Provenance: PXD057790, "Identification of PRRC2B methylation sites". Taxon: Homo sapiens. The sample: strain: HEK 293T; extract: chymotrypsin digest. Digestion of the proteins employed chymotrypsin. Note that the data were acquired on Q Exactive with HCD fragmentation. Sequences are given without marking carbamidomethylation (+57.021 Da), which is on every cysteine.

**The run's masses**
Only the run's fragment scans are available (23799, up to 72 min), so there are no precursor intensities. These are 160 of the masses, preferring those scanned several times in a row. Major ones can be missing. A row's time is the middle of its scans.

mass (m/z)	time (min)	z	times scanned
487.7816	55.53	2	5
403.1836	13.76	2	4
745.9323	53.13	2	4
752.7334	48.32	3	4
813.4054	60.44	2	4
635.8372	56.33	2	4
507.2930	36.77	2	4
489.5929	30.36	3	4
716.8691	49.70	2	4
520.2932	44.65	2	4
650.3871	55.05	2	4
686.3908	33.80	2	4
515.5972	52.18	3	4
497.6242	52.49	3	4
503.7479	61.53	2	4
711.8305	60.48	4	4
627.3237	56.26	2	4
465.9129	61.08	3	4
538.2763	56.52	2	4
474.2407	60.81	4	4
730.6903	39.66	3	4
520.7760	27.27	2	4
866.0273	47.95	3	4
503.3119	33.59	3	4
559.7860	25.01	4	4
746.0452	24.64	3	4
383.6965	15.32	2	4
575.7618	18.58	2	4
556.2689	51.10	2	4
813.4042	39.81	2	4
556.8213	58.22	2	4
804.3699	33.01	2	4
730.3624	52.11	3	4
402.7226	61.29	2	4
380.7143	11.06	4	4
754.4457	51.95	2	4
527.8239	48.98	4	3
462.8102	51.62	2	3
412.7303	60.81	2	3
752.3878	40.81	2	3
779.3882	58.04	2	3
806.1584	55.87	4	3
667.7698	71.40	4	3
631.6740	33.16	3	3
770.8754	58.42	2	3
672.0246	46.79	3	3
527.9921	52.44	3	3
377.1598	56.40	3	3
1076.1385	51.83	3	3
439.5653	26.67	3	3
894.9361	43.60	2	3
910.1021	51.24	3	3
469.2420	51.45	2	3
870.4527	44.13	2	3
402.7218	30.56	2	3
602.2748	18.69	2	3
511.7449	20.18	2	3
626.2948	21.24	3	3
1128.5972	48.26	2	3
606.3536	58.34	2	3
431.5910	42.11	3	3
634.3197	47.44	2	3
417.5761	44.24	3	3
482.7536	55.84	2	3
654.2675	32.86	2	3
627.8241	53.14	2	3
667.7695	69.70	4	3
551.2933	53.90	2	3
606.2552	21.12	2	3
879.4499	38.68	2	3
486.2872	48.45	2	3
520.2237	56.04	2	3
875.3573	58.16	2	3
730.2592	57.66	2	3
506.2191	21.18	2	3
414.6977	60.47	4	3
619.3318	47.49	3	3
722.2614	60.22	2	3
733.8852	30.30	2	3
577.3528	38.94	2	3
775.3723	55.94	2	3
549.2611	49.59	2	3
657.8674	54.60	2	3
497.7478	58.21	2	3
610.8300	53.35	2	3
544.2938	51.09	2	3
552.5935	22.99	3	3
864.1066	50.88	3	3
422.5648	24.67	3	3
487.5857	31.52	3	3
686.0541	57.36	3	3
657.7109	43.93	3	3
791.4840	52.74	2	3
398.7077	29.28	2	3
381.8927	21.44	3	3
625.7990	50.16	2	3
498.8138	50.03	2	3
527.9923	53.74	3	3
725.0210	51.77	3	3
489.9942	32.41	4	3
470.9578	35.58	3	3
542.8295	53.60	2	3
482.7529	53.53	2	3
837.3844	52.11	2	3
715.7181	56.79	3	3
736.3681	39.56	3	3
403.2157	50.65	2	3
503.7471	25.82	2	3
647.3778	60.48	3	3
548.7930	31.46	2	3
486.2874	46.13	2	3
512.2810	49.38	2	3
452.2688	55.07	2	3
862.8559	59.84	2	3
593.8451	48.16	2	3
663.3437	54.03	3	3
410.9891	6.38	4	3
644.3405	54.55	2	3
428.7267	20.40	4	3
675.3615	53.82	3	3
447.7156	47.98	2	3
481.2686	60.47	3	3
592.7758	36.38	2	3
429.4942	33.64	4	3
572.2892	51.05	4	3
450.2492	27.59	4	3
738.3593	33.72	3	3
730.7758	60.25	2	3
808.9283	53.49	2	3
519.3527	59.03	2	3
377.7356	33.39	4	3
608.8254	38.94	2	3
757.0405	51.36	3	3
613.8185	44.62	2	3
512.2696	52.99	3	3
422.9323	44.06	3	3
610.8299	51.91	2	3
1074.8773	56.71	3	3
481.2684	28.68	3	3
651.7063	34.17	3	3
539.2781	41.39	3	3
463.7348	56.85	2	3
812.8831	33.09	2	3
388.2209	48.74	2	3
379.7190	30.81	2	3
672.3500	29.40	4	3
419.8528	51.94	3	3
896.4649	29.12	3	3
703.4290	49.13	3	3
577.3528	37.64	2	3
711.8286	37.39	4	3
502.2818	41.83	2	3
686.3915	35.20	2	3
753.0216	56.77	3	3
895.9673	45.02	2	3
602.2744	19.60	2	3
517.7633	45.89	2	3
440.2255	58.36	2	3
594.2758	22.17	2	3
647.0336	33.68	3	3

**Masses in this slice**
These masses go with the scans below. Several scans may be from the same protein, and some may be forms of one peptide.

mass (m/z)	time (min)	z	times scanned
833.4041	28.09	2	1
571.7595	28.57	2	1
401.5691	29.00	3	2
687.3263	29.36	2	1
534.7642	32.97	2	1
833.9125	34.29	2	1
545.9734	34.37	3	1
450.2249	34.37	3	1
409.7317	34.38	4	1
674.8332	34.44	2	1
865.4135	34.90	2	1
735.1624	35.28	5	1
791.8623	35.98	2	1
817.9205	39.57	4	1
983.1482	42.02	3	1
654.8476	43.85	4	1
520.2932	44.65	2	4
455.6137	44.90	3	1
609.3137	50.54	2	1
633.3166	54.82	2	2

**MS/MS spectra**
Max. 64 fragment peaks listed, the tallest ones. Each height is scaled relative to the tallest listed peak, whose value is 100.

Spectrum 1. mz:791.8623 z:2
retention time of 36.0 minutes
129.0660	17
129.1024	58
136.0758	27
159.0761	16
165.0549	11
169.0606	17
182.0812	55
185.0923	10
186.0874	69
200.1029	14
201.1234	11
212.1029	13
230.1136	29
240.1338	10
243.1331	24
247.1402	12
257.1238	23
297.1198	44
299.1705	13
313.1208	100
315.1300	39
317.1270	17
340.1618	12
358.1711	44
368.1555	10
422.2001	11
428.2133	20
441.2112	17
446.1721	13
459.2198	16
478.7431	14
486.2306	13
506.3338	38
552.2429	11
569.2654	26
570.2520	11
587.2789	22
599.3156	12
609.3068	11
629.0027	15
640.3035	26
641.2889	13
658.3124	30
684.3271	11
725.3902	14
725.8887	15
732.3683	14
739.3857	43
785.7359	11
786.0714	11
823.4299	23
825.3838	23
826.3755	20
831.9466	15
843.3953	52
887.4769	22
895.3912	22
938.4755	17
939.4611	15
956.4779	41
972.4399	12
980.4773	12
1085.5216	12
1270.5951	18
Best candidate: TGAQTQAGQIEGQMY
Chance of being right: 99%
Also possible: n/a
From: Protein TFG (TFG, Q92734)
Peak identities:
ion	m/z
y1 +Y	182.08
y2 +M	313.12
b2 +TG	159.08
b3 +A	230.11
b4 +Q	358.17
b5 +T	459.22
b6 +Q	587.28
b7 +A	658.31
b9 +GQ	843.40
b10 +I	956.48
b11 +E	1085.52
b13 +GQ	1270.60
b3-H2O	212.10
b4-H2O	340.16
b5-H2O	441.21
b6-H2O	569.27
b6-NH3	570.25
b7-H2O	640.30
b7-NH3	641.29
b9-H2O	825.38
b9-NH3	826.38
b10-H2O	938.48
b10-NH3	939.46
GA internal	129.07
GQ internal	186.09
AQ internal	200.10
IE internal	243.13
GAQ internal	257.12
EGQ-H2O internal	297.12
GQI internal	299.17
EGQ internal	315.13
GQM internal	317.13
GQIE internal	428.21
EGQM internal	446.17
immonium Y	136.08

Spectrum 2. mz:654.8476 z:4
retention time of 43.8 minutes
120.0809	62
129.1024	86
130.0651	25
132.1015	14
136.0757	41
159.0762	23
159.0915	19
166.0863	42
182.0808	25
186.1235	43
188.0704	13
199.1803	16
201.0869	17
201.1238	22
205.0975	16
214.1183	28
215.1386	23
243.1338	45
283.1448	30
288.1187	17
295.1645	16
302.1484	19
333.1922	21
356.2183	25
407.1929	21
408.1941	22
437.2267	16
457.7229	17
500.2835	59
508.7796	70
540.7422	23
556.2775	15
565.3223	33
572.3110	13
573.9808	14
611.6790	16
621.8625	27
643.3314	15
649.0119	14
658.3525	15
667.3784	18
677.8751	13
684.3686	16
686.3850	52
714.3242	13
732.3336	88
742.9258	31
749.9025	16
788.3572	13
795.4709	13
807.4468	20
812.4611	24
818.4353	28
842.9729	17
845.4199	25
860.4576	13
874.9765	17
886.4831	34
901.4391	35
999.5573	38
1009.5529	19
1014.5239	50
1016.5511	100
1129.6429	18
Best candidate: AGMKESQISAEIELLPTNDKKKW
Chance of being right: 99%
Also possible: n/a
From: AP-2 complex subunit mu (AP2M1, Q96CW1)
Peak identities:
ion	m/z
y1 +W	205.10
y2 +K	333.19
y8	1016.55
y8^2	508.78
y9 +L	1129.64
y9^2	565.32
y10^2 +L	621.86
y11^2 +E	686.39
y12^2 +I	742.93
y13^2 +E	807.45
y14^2 +A	842.97
y15^2 +S	886.48
b7	732.33
b8 +I	845.42
y11-NH3^2	677.88
b7-H2O	714.32
b9-H2O^2	457.72
SAE internal	288.12
IEL internal	356.22
PTNDKK internal	684.37
immonium W	159.09

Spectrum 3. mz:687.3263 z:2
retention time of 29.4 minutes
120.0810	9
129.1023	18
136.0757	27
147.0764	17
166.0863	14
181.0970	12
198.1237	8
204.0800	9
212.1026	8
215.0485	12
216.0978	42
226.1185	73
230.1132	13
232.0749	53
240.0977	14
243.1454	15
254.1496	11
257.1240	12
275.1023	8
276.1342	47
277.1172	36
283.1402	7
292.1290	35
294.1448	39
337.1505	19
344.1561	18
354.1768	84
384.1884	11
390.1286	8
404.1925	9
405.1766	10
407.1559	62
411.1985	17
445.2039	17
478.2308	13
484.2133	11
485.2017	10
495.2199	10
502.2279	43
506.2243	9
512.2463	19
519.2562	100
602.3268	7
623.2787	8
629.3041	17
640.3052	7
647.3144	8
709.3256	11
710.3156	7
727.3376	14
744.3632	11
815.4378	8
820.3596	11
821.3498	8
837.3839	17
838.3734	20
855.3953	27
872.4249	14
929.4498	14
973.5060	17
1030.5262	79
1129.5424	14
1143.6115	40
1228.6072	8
Best candidate: SQQTGPQQPQQF
Chance of being right: 99%
Also possible: n/a
From: Protein TFG (TFG, Q92734)
Peak identities:
ion	m/z
y1 +F	166.09
y2 +Q	294.14
y4 +PQ	519.26
y5 +Q	647.31
y7 +PQ	872.42
y8 +G	929.45
b2 +SQ	216.10
b3 +Q	344.16
b4 +T	445.20
b5 +G	502.23
b7 +PQ	727.34
b8 +Q	855.40
y2-H2O	276.13
y2-NH3	277.12
y3-H2O	404.19
y3-NH3	405.18
b5-H2O	484.21
b5-NH3	485.20
b7-H2O	709.33
b7-NH3	710.32
b8-H2O	837.38
b8-NH3	838.37
GPQ internal	283.14
PQQ internal	354.18
QTGP internal	384.19
GPQQ internal	411.20
immonium F	120.08

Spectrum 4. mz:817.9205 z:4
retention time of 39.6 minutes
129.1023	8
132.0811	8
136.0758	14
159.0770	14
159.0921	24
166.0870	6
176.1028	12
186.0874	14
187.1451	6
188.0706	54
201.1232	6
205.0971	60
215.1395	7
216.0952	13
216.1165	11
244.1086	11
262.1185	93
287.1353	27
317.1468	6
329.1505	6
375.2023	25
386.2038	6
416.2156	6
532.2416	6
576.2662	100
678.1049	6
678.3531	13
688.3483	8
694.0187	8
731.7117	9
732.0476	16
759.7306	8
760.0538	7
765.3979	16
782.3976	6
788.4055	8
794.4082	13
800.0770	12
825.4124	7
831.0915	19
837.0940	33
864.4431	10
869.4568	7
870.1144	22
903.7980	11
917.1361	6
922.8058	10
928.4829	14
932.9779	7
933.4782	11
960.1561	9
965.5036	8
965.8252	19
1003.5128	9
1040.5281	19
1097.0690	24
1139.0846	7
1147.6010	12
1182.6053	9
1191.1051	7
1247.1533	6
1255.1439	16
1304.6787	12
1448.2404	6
Best candidate: ITQQGIKSQHQTKEEQSQITSQVTGQIGW
Chance of being right: 99%
Also possible: n/a
From: AP-2 complex subunit mu (AP2M1, Q96CW1)
Peak identities:
ion	m/z
y1 +W	205.10
y2 +G	262.12
y3 +I	375.20
y25^3	933.48
b2 +IT	215.14
b16^2	932.98
b18^2 +SQ	1040.53
b18^3	694.02
b19^2 +I	1097.07
b19^3	731.71
b20^2 +T	1147.60
b20^3	765.40
b21^2 +S	1191.11
b21^3	794.41
b22^2 +Q	1255.14
b22^3	837.09
b23^2 +V	1304.68
b23^3	870.11
b24^3 +T	903.80
b25^3 +G	922.81
b26^3 +Q	965.50
y2-H2O	244.11
b20-NH3^2	1139.08
b21-NH3^2	1182.61
a2	187.15
TG internal	159.08
QG internal	186.09
VT internal	201.12
TGQ internal	287.14
TSQ internal	317.15
QVTG internal	386.20
TSQV internal	416.22
immonium W	159.09
b19^3+i	732.05

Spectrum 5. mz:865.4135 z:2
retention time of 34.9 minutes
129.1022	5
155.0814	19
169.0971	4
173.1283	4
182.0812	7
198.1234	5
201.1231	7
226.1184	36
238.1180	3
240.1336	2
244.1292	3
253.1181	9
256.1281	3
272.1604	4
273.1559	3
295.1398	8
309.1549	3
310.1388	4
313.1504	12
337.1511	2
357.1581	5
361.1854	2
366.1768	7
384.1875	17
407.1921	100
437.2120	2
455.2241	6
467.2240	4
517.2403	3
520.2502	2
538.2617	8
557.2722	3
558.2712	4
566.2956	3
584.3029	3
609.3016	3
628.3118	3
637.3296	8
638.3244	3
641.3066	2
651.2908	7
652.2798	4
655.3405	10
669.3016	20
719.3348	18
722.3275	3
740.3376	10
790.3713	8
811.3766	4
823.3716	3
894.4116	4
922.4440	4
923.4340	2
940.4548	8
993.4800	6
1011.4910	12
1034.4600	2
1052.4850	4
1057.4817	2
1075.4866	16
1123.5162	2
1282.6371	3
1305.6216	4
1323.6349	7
Best candidate: TVAPASQPGMAPSQPGAY
Chance of being right: 99%
Also possible: n/a
From: Protein TFG (TFG, Q92734)
Peak identities:
ion	m/z
y1 +Y	182.08
y2 +A	253.12
y3 +G	310.14
y4 +P	407.19
y7 +PSQ	719.33
y8 +A	790.37
y11 +PGM	1075.49
b2 +TV	201.12
b3 +A	272.16
b7	655.34
b10 +PGM	940.45
b11 +A	1011.49
b14 +PSQ	1323.63
y11-H2O	1057.48
b7-H2O	637.33
b10-H2O	922.44
b10-NH3	923.43
b11-H2O	993.48
b14-H2O	1305.62
a2	173.13
PG internal	155.08
AP internal	169.10
QP-CO internal	198.12
QP internal	226.12
PAS-H2O internal	238.12
APA internal	240.13
PAS internal	256.13
SQP-H2O internal	295.14
SQP internal	313.15
PGMA internal	357.16
PASQ internal	384.19
PSQPG internal	467.22
PASQPG internal	538.26

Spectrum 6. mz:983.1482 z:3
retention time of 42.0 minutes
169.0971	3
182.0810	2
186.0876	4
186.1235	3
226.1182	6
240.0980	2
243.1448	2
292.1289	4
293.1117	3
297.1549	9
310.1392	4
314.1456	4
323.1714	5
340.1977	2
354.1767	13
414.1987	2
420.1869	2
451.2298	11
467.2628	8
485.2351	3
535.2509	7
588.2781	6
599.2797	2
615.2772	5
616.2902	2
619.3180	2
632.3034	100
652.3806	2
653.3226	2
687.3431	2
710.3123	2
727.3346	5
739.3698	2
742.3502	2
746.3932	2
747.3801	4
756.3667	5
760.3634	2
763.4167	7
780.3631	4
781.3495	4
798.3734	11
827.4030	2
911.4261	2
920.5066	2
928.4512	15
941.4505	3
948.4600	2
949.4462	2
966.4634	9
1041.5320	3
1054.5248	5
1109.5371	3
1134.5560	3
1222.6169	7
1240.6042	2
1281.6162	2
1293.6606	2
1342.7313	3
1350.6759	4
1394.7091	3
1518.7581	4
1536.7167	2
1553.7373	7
Best candidate: GQQPTSQAPAPAFSGQPQQLPAQPPQQY
Chance of being right: 99%
Also possible: n/a
From: Protein TFG (TFG, Q92734)
Peak identities:
ion	m/z
y1 +Y	182.08
y2 +Q	310.14
y4 +PQ	535.25
y5 +P	632.30
y6 +Q	760.36
y8 +PA	928.45
y9 +L	1041.53
y12 +PQQ	1394.71
b2 +GQ	186.09
b3 +Q	314.15
b6 +PTS	599.28
b7 +Q	727.33
b8 +A	798.37
b10 +PA	966.46
b12 +PA	1134.56
b13 +F	1281.62
b16 +SGQ	1553.74
y2-H2O	292.13
y2-NH3	293.11
y3-H2O	420.19
y5-NH3	615.28
y8-NH3	911.43
b7-NH3	710.31
b8-H2O	780.36
b8-NH3	781.35
b10-H2O	948.46
b10-NH3	949.45
b16-NH3	1536.72
AP internal	169.10
QP internal	226.12
QAP internal	297.15
QPP internal	323.17
QQP internal	354.18
QPTS internal	414.20
QPPQ internal	451.23
PQQL internal	467.26
PTSQA internal	485.24
PAFSGQ internal	588.28
PAQPPQ internal	619.32

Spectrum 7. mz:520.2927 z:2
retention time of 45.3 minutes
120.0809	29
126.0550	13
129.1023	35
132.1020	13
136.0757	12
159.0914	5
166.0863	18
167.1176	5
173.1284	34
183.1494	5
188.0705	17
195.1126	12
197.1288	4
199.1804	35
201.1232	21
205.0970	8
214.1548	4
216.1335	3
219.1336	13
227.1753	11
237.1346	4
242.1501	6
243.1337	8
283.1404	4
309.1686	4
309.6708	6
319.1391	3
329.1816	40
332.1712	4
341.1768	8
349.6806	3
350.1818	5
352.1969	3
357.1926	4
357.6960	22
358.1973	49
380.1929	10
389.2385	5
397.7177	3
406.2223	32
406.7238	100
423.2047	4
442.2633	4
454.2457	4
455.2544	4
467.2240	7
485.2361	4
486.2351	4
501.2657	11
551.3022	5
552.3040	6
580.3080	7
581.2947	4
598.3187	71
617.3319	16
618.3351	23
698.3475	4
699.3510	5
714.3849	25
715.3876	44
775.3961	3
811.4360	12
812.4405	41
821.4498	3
Best candidate: SIQLPPGQSL
Chance of being right: 90%
Also possible: n/a
From: Protein PRRC2B (PRRC2B, Q5JSZ5)
Peak identities:
ion	m/z
y1 +L	132.10
y2 +S	219.13
y5 +PGQ	501.27
y6 +P	598.32
b2 +SI	201.12
b3 +Q	329.18
b4 +L	442.26
b8	821.45
y6-H2O	580.31
y6-NH3	581.29
a2	173.13
PGQ internal	283.14
PPGQ internal	380.19
PPGQS internal	467.22

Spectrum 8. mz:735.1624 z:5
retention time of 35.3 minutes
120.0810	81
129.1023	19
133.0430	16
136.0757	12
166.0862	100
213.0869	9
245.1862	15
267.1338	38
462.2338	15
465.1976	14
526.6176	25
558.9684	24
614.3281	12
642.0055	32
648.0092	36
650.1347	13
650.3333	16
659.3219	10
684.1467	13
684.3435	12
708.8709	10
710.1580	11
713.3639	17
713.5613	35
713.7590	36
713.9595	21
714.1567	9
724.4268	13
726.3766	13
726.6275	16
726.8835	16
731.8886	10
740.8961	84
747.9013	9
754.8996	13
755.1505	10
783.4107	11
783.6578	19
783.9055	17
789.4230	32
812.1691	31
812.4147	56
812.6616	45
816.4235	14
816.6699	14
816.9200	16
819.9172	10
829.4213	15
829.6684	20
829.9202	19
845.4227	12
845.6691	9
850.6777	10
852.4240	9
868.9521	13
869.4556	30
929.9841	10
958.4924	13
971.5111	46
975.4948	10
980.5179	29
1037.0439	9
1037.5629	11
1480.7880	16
Best candidate: GMNDKIVIEKQGKGTADETSKSGKQSIAIDDCTF
Chance of being right: 60%
Also possible: n/a
From: AP-2 complex subunit mu (AP2M1, Q96CW1), if the peptide is right
Peak identities:
ion	m/z
y1 +F	166.09
y2 +T	267.13
b6	659.32
b14-H2O	1480.79
b14-H2O^2	740.90
immonium F	120.08
immonium C(cam)	133.04

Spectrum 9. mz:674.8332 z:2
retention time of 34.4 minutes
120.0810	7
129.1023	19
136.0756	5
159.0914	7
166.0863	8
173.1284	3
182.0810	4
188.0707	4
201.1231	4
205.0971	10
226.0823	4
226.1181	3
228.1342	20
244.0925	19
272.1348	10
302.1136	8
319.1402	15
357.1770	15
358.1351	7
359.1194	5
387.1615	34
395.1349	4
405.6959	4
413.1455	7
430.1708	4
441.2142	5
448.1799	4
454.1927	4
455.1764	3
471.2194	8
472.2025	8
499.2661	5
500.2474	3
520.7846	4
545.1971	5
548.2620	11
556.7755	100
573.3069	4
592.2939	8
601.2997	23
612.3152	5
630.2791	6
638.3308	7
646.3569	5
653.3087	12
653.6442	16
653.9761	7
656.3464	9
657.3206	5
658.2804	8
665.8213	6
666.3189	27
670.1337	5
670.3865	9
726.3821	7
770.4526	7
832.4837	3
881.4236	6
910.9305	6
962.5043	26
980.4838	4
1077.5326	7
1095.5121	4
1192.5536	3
Best candidate: RDDIGRNAVDAF
Chance of being right: 99%
Also possible: n/a
From: AP-2 complex subunit mu (AP2M1, Q96CW1)
Peak identities:
ion	m/z
y1 +F	166.09
y9	962.50
y10 +D	1077.53
y11 +D	1192.55
b2 +RD	272.13
b3 +D	387.16
b4 +I	500.25
b9^2	499.27
b10^2 +D	556.78
b11^2 +A	592.29
b7-NH3^2	405.70
b8-NH3	881.42
b8-NH3^2	441.21
b9-NH3	980.48
b10-NH3	1095.51
b10-NH3^2	548.26
prec-NH3^2	666.32
AVDA internal	357.18
immonium F	120.08

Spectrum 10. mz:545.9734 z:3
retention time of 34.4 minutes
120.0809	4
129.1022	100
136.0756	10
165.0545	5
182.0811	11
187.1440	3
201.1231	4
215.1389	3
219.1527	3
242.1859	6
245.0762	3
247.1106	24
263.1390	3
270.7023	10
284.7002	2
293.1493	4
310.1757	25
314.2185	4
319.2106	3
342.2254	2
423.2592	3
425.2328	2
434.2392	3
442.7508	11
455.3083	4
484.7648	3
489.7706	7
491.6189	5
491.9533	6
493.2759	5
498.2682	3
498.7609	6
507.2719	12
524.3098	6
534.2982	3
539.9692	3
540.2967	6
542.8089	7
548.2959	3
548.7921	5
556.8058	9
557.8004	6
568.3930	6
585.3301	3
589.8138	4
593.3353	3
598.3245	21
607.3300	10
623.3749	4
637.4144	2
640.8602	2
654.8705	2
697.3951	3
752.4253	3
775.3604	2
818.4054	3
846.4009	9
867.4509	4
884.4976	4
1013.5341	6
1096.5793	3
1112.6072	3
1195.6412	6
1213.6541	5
Best candidate: RGKLLSNDEVTIKY
Chance of being right: 99%
Also possible: n/a
From: Protein TFG (TFG, Q92734)
Peak identities:
ion	m/z
y1 +Y	182.08
y2 +K	310.18
y3 +I	423.26
y4 +T	524.31
y5 +V	623.37
y6 +E	752.43
y7 +D	867.45
b3 +RGK	342.23
b4 +L	455.31
b5 +L	568.39
b5^2	284.70
b8 +SND	884.50
b8^2	442.75
b9 +E	1013.53
b9^2	507.27
b10 +V	1112.61
b10^2	556.81
b11 +T	1213.65
b11^2	607.33
y2-NH3	293.15
b4-H2O^2	219.15
b6-H2O	637.41
b6-H2O^2	319.21
b8-NH3^2	434.24
b9-H2O^2	498.27
b9-NH3^2	498.76
b10-NH3^2	548.30
b11-H2O	1195.64
b11-H2O^2	598.32
b12-H2O^2	654.87
prec-H2O^3	539.97
prec-NH3^3	540.30
TI-CO internal	187.14
LS internal	201.12
TI internal	215.14
KL internal	242.19
DE internal	245.08
immonium Y	136.08

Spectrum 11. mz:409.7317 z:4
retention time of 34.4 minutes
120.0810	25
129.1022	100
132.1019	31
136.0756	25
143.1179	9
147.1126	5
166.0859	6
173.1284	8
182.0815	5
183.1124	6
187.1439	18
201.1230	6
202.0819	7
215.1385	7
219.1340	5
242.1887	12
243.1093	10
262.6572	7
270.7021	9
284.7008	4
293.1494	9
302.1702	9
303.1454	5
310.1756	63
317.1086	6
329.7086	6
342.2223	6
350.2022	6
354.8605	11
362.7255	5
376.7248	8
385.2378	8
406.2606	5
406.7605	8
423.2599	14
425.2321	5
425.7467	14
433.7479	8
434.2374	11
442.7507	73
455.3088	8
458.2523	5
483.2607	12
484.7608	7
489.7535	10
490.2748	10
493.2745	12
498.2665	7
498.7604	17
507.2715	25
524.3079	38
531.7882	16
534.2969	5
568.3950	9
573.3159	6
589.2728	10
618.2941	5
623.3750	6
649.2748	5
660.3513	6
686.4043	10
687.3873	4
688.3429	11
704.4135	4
Same neutral mass as scan 10, in a different charge state and at about the same time. Recurring here: scan 10's b5^2, b8^2, b9^2, y1, y2, y3, y4 and y5.
Best candidate: RGKLLSNDEVTIKY
Chance of being right: 99%
Also possible: n/a
From: Protein TFG (TFG, Q92734)
Peak identities:
ion	m/z
y1 +Y	182.08
y2 +K	310.18
y3 +I	423.26
y4 +T	524.31
y4^2	262.66
y5 +V	623.38
b3 +RGK	342.22
b4 +L	455.31
b5 +L	568.40
b5^2	284.70
b7^2 +SN	385.24
b8^2 +D	442.75
b9^2 +E	507.27
y2-NH3	293.15
b7-NH3^2	376.72
b8-H2O^2	433.75
b8-NH3^2	434.24
b9-H2O^2	498.27
b9-NH3^2	498.76
LS-CO internal	173.13
LS-H2O internal	183.11
TI-CO internal	187.14
LS internal	201.12
SN internal	202.08
TI internal	215.14
SND internal	317.11
immonium Y	136.08

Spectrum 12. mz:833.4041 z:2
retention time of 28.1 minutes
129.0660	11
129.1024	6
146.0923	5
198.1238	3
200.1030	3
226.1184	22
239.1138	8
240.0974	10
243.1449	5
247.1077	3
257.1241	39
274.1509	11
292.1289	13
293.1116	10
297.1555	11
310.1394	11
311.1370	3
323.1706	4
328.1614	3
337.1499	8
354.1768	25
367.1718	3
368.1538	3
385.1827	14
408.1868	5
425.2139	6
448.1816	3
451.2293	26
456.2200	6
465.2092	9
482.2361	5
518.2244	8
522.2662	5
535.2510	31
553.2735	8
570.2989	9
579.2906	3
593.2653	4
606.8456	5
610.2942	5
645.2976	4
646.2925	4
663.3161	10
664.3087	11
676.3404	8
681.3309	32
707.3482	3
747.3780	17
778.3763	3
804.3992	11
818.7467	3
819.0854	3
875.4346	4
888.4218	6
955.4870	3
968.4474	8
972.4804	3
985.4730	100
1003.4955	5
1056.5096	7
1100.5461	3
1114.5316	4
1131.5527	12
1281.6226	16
Best candidate: GAQQPQAPPQQPQQY
Chance of being right: 99%
Also possible: n/a
From: Protein TFG (TFG, Q92734)
Peak identities:
ion	m/z
y2 +QY	310.14
y4 +PQ	535.25
y7 +PQQ	888.42
y8 +P	985.47
y9 +A	1056.51
y11 +PQ	1281.62
b2 +GA	129.07
b3 +Q	257.12
b4 +Q	385.18
b5 +P	482.24
b6 +Q	610.29
b7 +A	681.33
b8 +P	778.38
b9 +P	875.43
b10 +Q	1003.50
b11 +Q	1131.55
y2-H2O	292.13
y2-NH3	293.11
y4-NH3	518.22
y8-NH3	968.45
b3-H2O	239.11
b3-NH3	240.10
b4-H2O	367.17
b4-NH3	368.15
b5-NH3	465.21
b6-NH3	593.27
b7-NH3	664.31
b11-NH3	1114.53
QP-CO internal	198.12
AQ internal	200.10
QP internal	226.12
PQA internal	297.16
PPQ internal	323.17
AQQ internal	328.16
QQP internal	354.18
AQQP internal	425.21
PPQQ internal	451.23
PQQPQ internal	579.29
PPQQPQ internal	676.34
PQQPQQ internal	707.35

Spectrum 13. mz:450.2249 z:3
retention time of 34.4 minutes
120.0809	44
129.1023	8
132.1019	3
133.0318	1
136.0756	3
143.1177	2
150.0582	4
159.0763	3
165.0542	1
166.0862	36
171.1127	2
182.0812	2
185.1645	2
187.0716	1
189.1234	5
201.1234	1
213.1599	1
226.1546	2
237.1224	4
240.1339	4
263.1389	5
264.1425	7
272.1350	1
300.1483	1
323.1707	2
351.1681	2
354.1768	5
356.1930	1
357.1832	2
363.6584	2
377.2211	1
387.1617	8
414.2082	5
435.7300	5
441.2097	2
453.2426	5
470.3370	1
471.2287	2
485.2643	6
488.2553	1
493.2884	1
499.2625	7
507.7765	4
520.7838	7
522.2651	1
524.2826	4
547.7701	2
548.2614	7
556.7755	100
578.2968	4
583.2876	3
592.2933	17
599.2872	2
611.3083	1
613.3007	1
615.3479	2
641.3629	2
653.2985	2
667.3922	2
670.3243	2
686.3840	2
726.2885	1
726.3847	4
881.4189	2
The same neutral mass as scan 9, in a different charge state and at about the same time. The peaks in common include that scan's b2, b3, b9^2, b10^2, b11^2 and y1.
Best candidate: RDDIGRNAVDAF
Chance of being right: 99%
Also possible: n/a
From: AP-2 complex subunit mu (AP2M1, Q96CW1)
Peak identities:
ion	m/z
y1 +F	166.09
y2 +A	237.12
b2 +RD	272.14
b3 +D	387.16
b6^2 +IGR	357.18
b7^2 +N	414.21
b9^2 +AV	499.26
b10^2 +D	556.78
b11^2 +A	592.29
b8-NH3	881.42
b8-NH3^2	441.21
b10-H2O^2	547.77
b10-NH3^2	548.26
b11-H2O^2	583.29
IG-CO internal	143.12
DA-CO internal	159.08
IG internal	171.11
DA internal	187.07
immonium F	120.08

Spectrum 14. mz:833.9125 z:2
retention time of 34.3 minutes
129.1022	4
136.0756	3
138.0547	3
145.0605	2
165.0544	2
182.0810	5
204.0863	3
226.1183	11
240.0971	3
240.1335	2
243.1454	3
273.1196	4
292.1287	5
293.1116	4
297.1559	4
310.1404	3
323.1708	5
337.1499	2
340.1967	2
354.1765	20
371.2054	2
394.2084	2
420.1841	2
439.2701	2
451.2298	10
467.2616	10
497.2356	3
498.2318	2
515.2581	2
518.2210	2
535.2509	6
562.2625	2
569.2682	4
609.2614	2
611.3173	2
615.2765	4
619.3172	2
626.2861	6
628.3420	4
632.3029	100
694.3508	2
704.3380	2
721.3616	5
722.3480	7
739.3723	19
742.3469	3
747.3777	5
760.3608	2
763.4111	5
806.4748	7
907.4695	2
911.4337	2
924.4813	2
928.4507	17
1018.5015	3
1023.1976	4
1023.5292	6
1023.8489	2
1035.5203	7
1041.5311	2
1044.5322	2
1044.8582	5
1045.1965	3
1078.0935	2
Against scan 6, the neutral mass is about 1280.61 Da lighter. The peaks in common include that scan's y1, y2, y4, y5, y6, y8 and y9. Moved by the same mass: that scan's b16 to 273.12 (b3 here).
Best candidate: SGQPQQLPAQPPQQY
Chance of being right: 99%
Also possible: n/a
From: Protein TFG (TFG, Q92734)
Peak identities:
ion	m/z
y1 +Y	182.08
y2 +Q	310.14
y4 +PQ	535.25
y5 +P	632.30
y6 +Q	760.36
y8 +PA	928.45
y9 +L	1041.53
b2 +SG	145.06
b3 +Q	273.12
b5 +PQ	498.23
b6 +Q	626.29
b7 +L	739.37
b9 +PA	907.47
b10 +Q	1035.52
y2-H2O	292.13
y2-NH3	293.11
y3-H2O	420.18
y4-NH3	518.22
y5-NH3	615.28
b6-NH3	609.26
b7-H2O	721.36
b7-NH3	722.35
b10-NH3	1018.50
QP internal	226.12
PAQ internal	297.16
QPP internal	323.17
QPQ internal	354.18
PAQP internal	394.21
QPPQ internal	451.23
PQQL internal	467.26
PAQPPQ internal	619.32
immonium Y	136.08

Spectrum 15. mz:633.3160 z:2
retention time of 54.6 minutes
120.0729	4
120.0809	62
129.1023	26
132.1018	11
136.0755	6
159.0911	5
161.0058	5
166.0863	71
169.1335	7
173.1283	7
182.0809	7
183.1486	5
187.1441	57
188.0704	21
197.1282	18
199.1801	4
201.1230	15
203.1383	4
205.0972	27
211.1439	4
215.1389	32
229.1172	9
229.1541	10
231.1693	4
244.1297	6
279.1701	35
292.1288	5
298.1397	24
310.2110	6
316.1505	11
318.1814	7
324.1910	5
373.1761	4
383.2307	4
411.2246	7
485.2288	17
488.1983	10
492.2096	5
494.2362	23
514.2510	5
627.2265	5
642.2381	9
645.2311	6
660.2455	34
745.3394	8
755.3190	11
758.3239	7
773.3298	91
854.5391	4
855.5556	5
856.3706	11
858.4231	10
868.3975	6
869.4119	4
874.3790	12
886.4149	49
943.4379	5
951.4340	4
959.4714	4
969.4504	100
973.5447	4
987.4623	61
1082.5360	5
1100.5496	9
Best candidate: KDEDGDLITIF
Chance of being right: 99%
Also possible: n/a
From: Protein TFG (TFG, Q92734)
Peak identities:
ion	m/z
y1 +F	166.09
y2 +I	279.17
b2 +KD	244.13
b4 +ED	488.20
b6 +GD	660.25
b7 +L	773.33
b8 +I	886.41
b9 +T	987.46
b9^2	494.24
b10 +I	1100.55
b6-H2O	642.24
b7-H2O	755.32
b8-H2O	868.40
b9-H2O	969.45
b9-H2O^2	485.23
b10-H2O	1082.54
a7	745.34
a8	858.42
a9	959.47
IT-CO internal	187.14
IT-H2O internal	197.13
DL-CO internal	201.12
IT internal	215.14
DL internal	229.12
immonium F	120.08

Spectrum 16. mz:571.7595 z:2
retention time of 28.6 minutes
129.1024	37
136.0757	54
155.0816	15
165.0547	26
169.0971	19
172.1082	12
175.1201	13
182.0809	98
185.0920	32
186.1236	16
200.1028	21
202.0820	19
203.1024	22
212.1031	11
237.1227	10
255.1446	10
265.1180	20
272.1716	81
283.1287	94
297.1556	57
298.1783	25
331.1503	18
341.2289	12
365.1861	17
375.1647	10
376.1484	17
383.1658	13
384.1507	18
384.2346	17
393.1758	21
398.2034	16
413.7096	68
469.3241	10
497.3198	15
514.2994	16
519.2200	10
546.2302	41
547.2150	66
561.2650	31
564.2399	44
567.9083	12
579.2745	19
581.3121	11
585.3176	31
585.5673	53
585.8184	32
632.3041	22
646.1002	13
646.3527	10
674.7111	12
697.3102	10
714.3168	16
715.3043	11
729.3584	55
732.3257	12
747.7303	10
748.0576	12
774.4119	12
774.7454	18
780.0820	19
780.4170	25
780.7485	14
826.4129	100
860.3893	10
Best candidate: QASNYPAQTY
Chance of being right: 99%
Also possible: n/a
From: Protein TFG (TFG, Q92734)
Peak identities:
ion	m/z
y1 +Y	182.08
y2 +T	283.13
y5 +PAQ	579.27
b2 +QA	200.10
b5 +SNY	564.24
b7 +PA	732.33
b8 +Q	860.39
y2-H2O	265.12
y3-H2O	393.18
y5-H2O	561.27
b4-H2O	383.17
b4-NH3	384.15
b5-H2O	546.23
b5-NH3	547.22
b7-H2O	714.32
b7-NH3	715.30
a2	172.11
PAQ internal	297.16
NYP internal	375.16
PAQT internal	398.20
immonium Y	136.08

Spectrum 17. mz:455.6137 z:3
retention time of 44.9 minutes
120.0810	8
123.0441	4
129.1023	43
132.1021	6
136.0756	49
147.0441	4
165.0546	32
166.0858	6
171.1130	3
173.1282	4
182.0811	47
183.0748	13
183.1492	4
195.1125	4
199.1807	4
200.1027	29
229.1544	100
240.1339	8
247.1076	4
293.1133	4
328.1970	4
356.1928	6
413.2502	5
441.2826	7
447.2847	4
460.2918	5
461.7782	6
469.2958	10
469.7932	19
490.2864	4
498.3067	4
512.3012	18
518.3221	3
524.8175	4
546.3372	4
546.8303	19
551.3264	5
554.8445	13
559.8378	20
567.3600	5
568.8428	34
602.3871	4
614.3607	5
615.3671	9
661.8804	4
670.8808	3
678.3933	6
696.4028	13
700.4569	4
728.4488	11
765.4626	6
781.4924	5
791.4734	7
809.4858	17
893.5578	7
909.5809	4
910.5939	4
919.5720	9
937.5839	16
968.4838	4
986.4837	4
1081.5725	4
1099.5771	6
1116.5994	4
Best candidate: AQKIEVRIPTPL
Chance of being right: 99%
Also possible: n/a
From: AP-2 complex subunit mu (AP2M1, Q96CW1)
Peak identities:
ion	m/z
y1 +L	132.10
y2 +P	229.15
b2 +AQ	200.10
b3 +K	328.20
b4 +I	441.28
b7^2 +EVR	413.25
b8^2 +I	469.79
b9^2 +P	518.32
b10^2 +T	568.84
b2-NH3	183.07
b10-H2O^2	559.84
IEVR internal	498.31

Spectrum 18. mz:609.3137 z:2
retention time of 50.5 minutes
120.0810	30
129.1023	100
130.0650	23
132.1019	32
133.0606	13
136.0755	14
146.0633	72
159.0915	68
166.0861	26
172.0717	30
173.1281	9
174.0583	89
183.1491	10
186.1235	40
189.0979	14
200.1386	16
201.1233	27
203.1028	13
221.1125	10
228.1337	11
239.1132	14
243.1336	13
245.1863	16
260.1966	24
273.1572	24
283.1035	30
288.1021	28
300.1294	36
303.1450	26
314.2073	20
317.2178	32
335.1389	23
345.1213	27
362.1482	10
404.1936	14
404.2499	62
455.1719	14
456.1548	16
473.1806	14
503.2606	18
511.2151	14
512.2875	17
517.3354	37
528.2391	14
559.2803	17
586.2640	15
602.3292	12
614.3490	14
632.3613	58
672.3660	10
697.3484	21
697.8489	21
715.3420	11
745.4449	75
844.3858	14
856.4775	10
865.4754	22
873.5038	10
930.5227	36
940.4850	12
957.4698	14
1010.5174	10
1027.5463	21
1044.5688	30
Best candidate: (+42.01)-MNGQLDLSGKL
Chance of being right: 99%
Also possible: n/a
From: Protein TFG (TFG, Q92734)
Peak identities:
ion	m/z
y1 +L	132.10
y2 +K	260.20
y3 +G	317.22
y4 +S	404.25
y5 +L	517.34
y6 +D	632.36
y7 +L	745.44
y8 +Q	873.50
y9 +G	930.52
y10 +N	1044.57
b1 +(+42.01)-M	174.06
b2 +N	288.10
b3 +G	345.12
b4 +Q	473.18
b5 +L	586.26
y6-H2O	614.35
y8-NH3	856.48
y10-NH3	1027.55
b4-H2O	455.17
b4-NH3	456.15
a1	146.06
NG internal	172.07
LS-CO internal	173.13
GK internal	186.12
LS internal	201.12
SGK internal	273.16
NGQ internal	300.13

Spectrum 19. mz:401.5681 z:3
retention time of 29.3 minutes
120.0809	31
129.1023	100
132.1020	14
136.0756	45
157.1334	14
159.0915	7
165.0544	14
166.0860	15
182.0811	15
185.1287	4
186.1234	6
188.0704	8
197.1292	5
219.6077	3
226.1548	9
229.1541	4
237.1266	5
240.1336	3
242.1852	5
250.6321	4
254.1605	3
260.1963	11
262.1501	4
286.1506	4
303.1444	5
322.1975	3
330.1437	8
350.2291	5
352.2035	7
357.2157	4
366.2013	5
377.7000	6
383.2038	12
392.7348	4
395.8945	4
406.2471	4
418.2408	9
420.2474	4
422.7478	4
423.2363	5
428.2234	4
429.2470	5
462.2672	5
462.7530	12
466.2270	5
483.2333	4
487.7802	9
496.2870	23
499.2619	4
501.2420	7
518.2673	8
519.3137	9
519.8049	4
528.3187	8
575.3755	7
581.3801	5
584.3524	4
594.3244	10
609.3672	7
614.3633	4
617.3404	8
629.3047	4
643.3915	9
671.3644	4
Best candidate: RPELIKDGKF
Chance of being right: 99%
Also possible: n/a
From: D-aminoacyl-tRNA deacylase 1 (DTD1, Q8TEA8)
Peak identities:
ion	m/z
y1 +F	166.09
y4 +DGK	466.23
y5 +K	594.32
b2 +RP	254.16
b3 +E	383.20
b4 +L	496.29
b5 +I	609.37
b9^2	519.31
b4-NH3^2	240.13
b7-NH3^2	418.24
a5	581.38
prec-NH3^3	395.89
IKD internal	357.22
KDGK internal	429.25
immonium F	120.08

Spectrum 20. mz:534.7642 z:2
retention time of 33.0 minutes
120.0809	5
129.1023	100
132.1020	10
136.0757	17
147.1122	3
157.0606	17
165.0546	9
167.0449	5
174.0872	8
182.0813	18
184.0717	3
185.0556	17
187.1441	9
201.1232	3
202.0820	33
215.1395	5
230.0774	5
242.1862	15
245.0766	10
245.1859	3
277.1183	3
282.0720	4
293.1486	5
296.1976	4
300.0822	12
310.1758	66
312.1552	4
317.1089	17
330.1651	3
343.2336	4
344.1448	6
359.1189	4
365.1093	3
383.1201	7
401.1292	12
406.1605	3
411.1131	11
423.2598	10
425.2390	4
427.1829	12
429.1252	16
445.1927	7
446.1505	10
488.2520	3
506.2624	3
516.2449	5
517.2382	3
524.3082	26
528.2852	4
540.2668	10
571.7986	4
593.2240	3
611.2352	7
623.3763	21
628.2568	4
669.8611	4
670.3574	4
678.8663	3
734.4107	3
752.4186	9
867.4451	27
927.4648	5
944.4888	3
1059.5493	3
Against scan 11, the neutral mass is about 567.38 Da lighter. Recurring here: scan 11's y1, y2, y3, y4 and y5.
Best candidate: SNDEVTIKY
Chance of being right: 99%
Also possible: n/a
From: Protein TFG (TFG, Q92734)
Peak identities:
ion	m/z
y1 +Y	182.08
y2 +K	310.18
y3 +I	423.26
y4 +T	524.31
y5 +V	623.38
y6 +E	752.42
y7 +D	867.45
b2 +SN	202.08
b3 +D	317.11
b4 +E	446.15
y2-NH3	293.15
y6-H2O	734.41
b2-H2O	184.07
b2-NH3	185.06
b3-NH3	300.08
b4-NH3	429.13
b6-H2O	628.26
a2	174.09
TI-CO internal	187.14
VT internal	201.12
TI internal	215.14
ND internal	230.08
IK internal	242.19
DE internal	245.08
EVT-H2O internal	312.16
EVT internal	330.17
TIK internal	343.23
DEV internal	344.14
NDE internal	359.12
DEVT internal	445.19
immonium Y	136.08

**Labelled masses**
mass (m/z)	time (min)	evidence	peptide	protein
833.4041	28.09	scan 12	GAQQPQAPPQQPQQY	TFG
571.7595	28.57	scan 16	QASNYPAQTY	TFG
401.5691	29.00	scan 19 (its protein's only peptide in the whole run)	RPELIKDGKF	DTD1 (rests on one peptide)
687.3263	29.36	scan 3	SQQTGPQQPQQF	TFG
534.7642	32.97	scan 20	SNDEVTIKY	TFG
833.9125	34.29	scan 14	SGQPQQLPAQPPQQY	TFG
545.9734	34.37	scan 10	RGKLLSNDEVTIKY	TFG
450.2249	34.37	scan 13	RDDIGRNAVDAF	AP2M1
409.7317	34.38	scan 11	RGKLLSNDEVTIKY	TFG
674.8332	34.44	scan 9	RDDIGRNAVDAF	AP2M1
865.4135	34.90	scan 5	TVAPASQPGMAPSQPGAY	TFG
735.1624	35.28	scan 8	GMNDKIVIEKQGKGTADETSKSGKQSIAIDDCTF (uncertain)	AP2M1, if the peptide is right
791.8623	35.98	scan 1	TGAQTQAGQIEGQMY	TFG
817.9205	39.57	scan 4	ITQQGIKSQHQTKEEQSQITSQVTGQIGW	AP2M1
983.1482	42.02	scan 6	GQQPTSQAPAPAFSGQPQQLPAQPPQQY	TFG
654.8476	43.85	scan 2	AGMKESQISAEIELLPTNDKKKW	AP2M1
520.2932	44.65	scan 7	SIQLPPGQSL	PRRC2B
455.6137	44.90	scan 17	AQKIEVRIPTPL	AP2M1
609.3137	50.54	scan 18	(+42.01)-MNGQLDLSGKL	TFG
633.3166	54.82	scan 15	KDEDGDLITIF	TFG

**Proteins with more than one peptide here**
- Scans 1, 3, 5, 6, 10, 11, 12, 14, 15, 16, 18 and 20: 11 peptides of Protein TFG (TFG, Q92734). These scans cover residues 1-11, 45-69, 230-244, 254-268, 277-288, 292-329 and 340-357 of its 400 residues.
- Scans 2, 4, 9, 13 and 17: 4 peptides of AP-2 complex subunit mu (AP2M1, Q96CW1). These scans cover residues 21-32, 133-161, 317-328 and 359-381 of its 435 residues. Scan 8 may belong here too.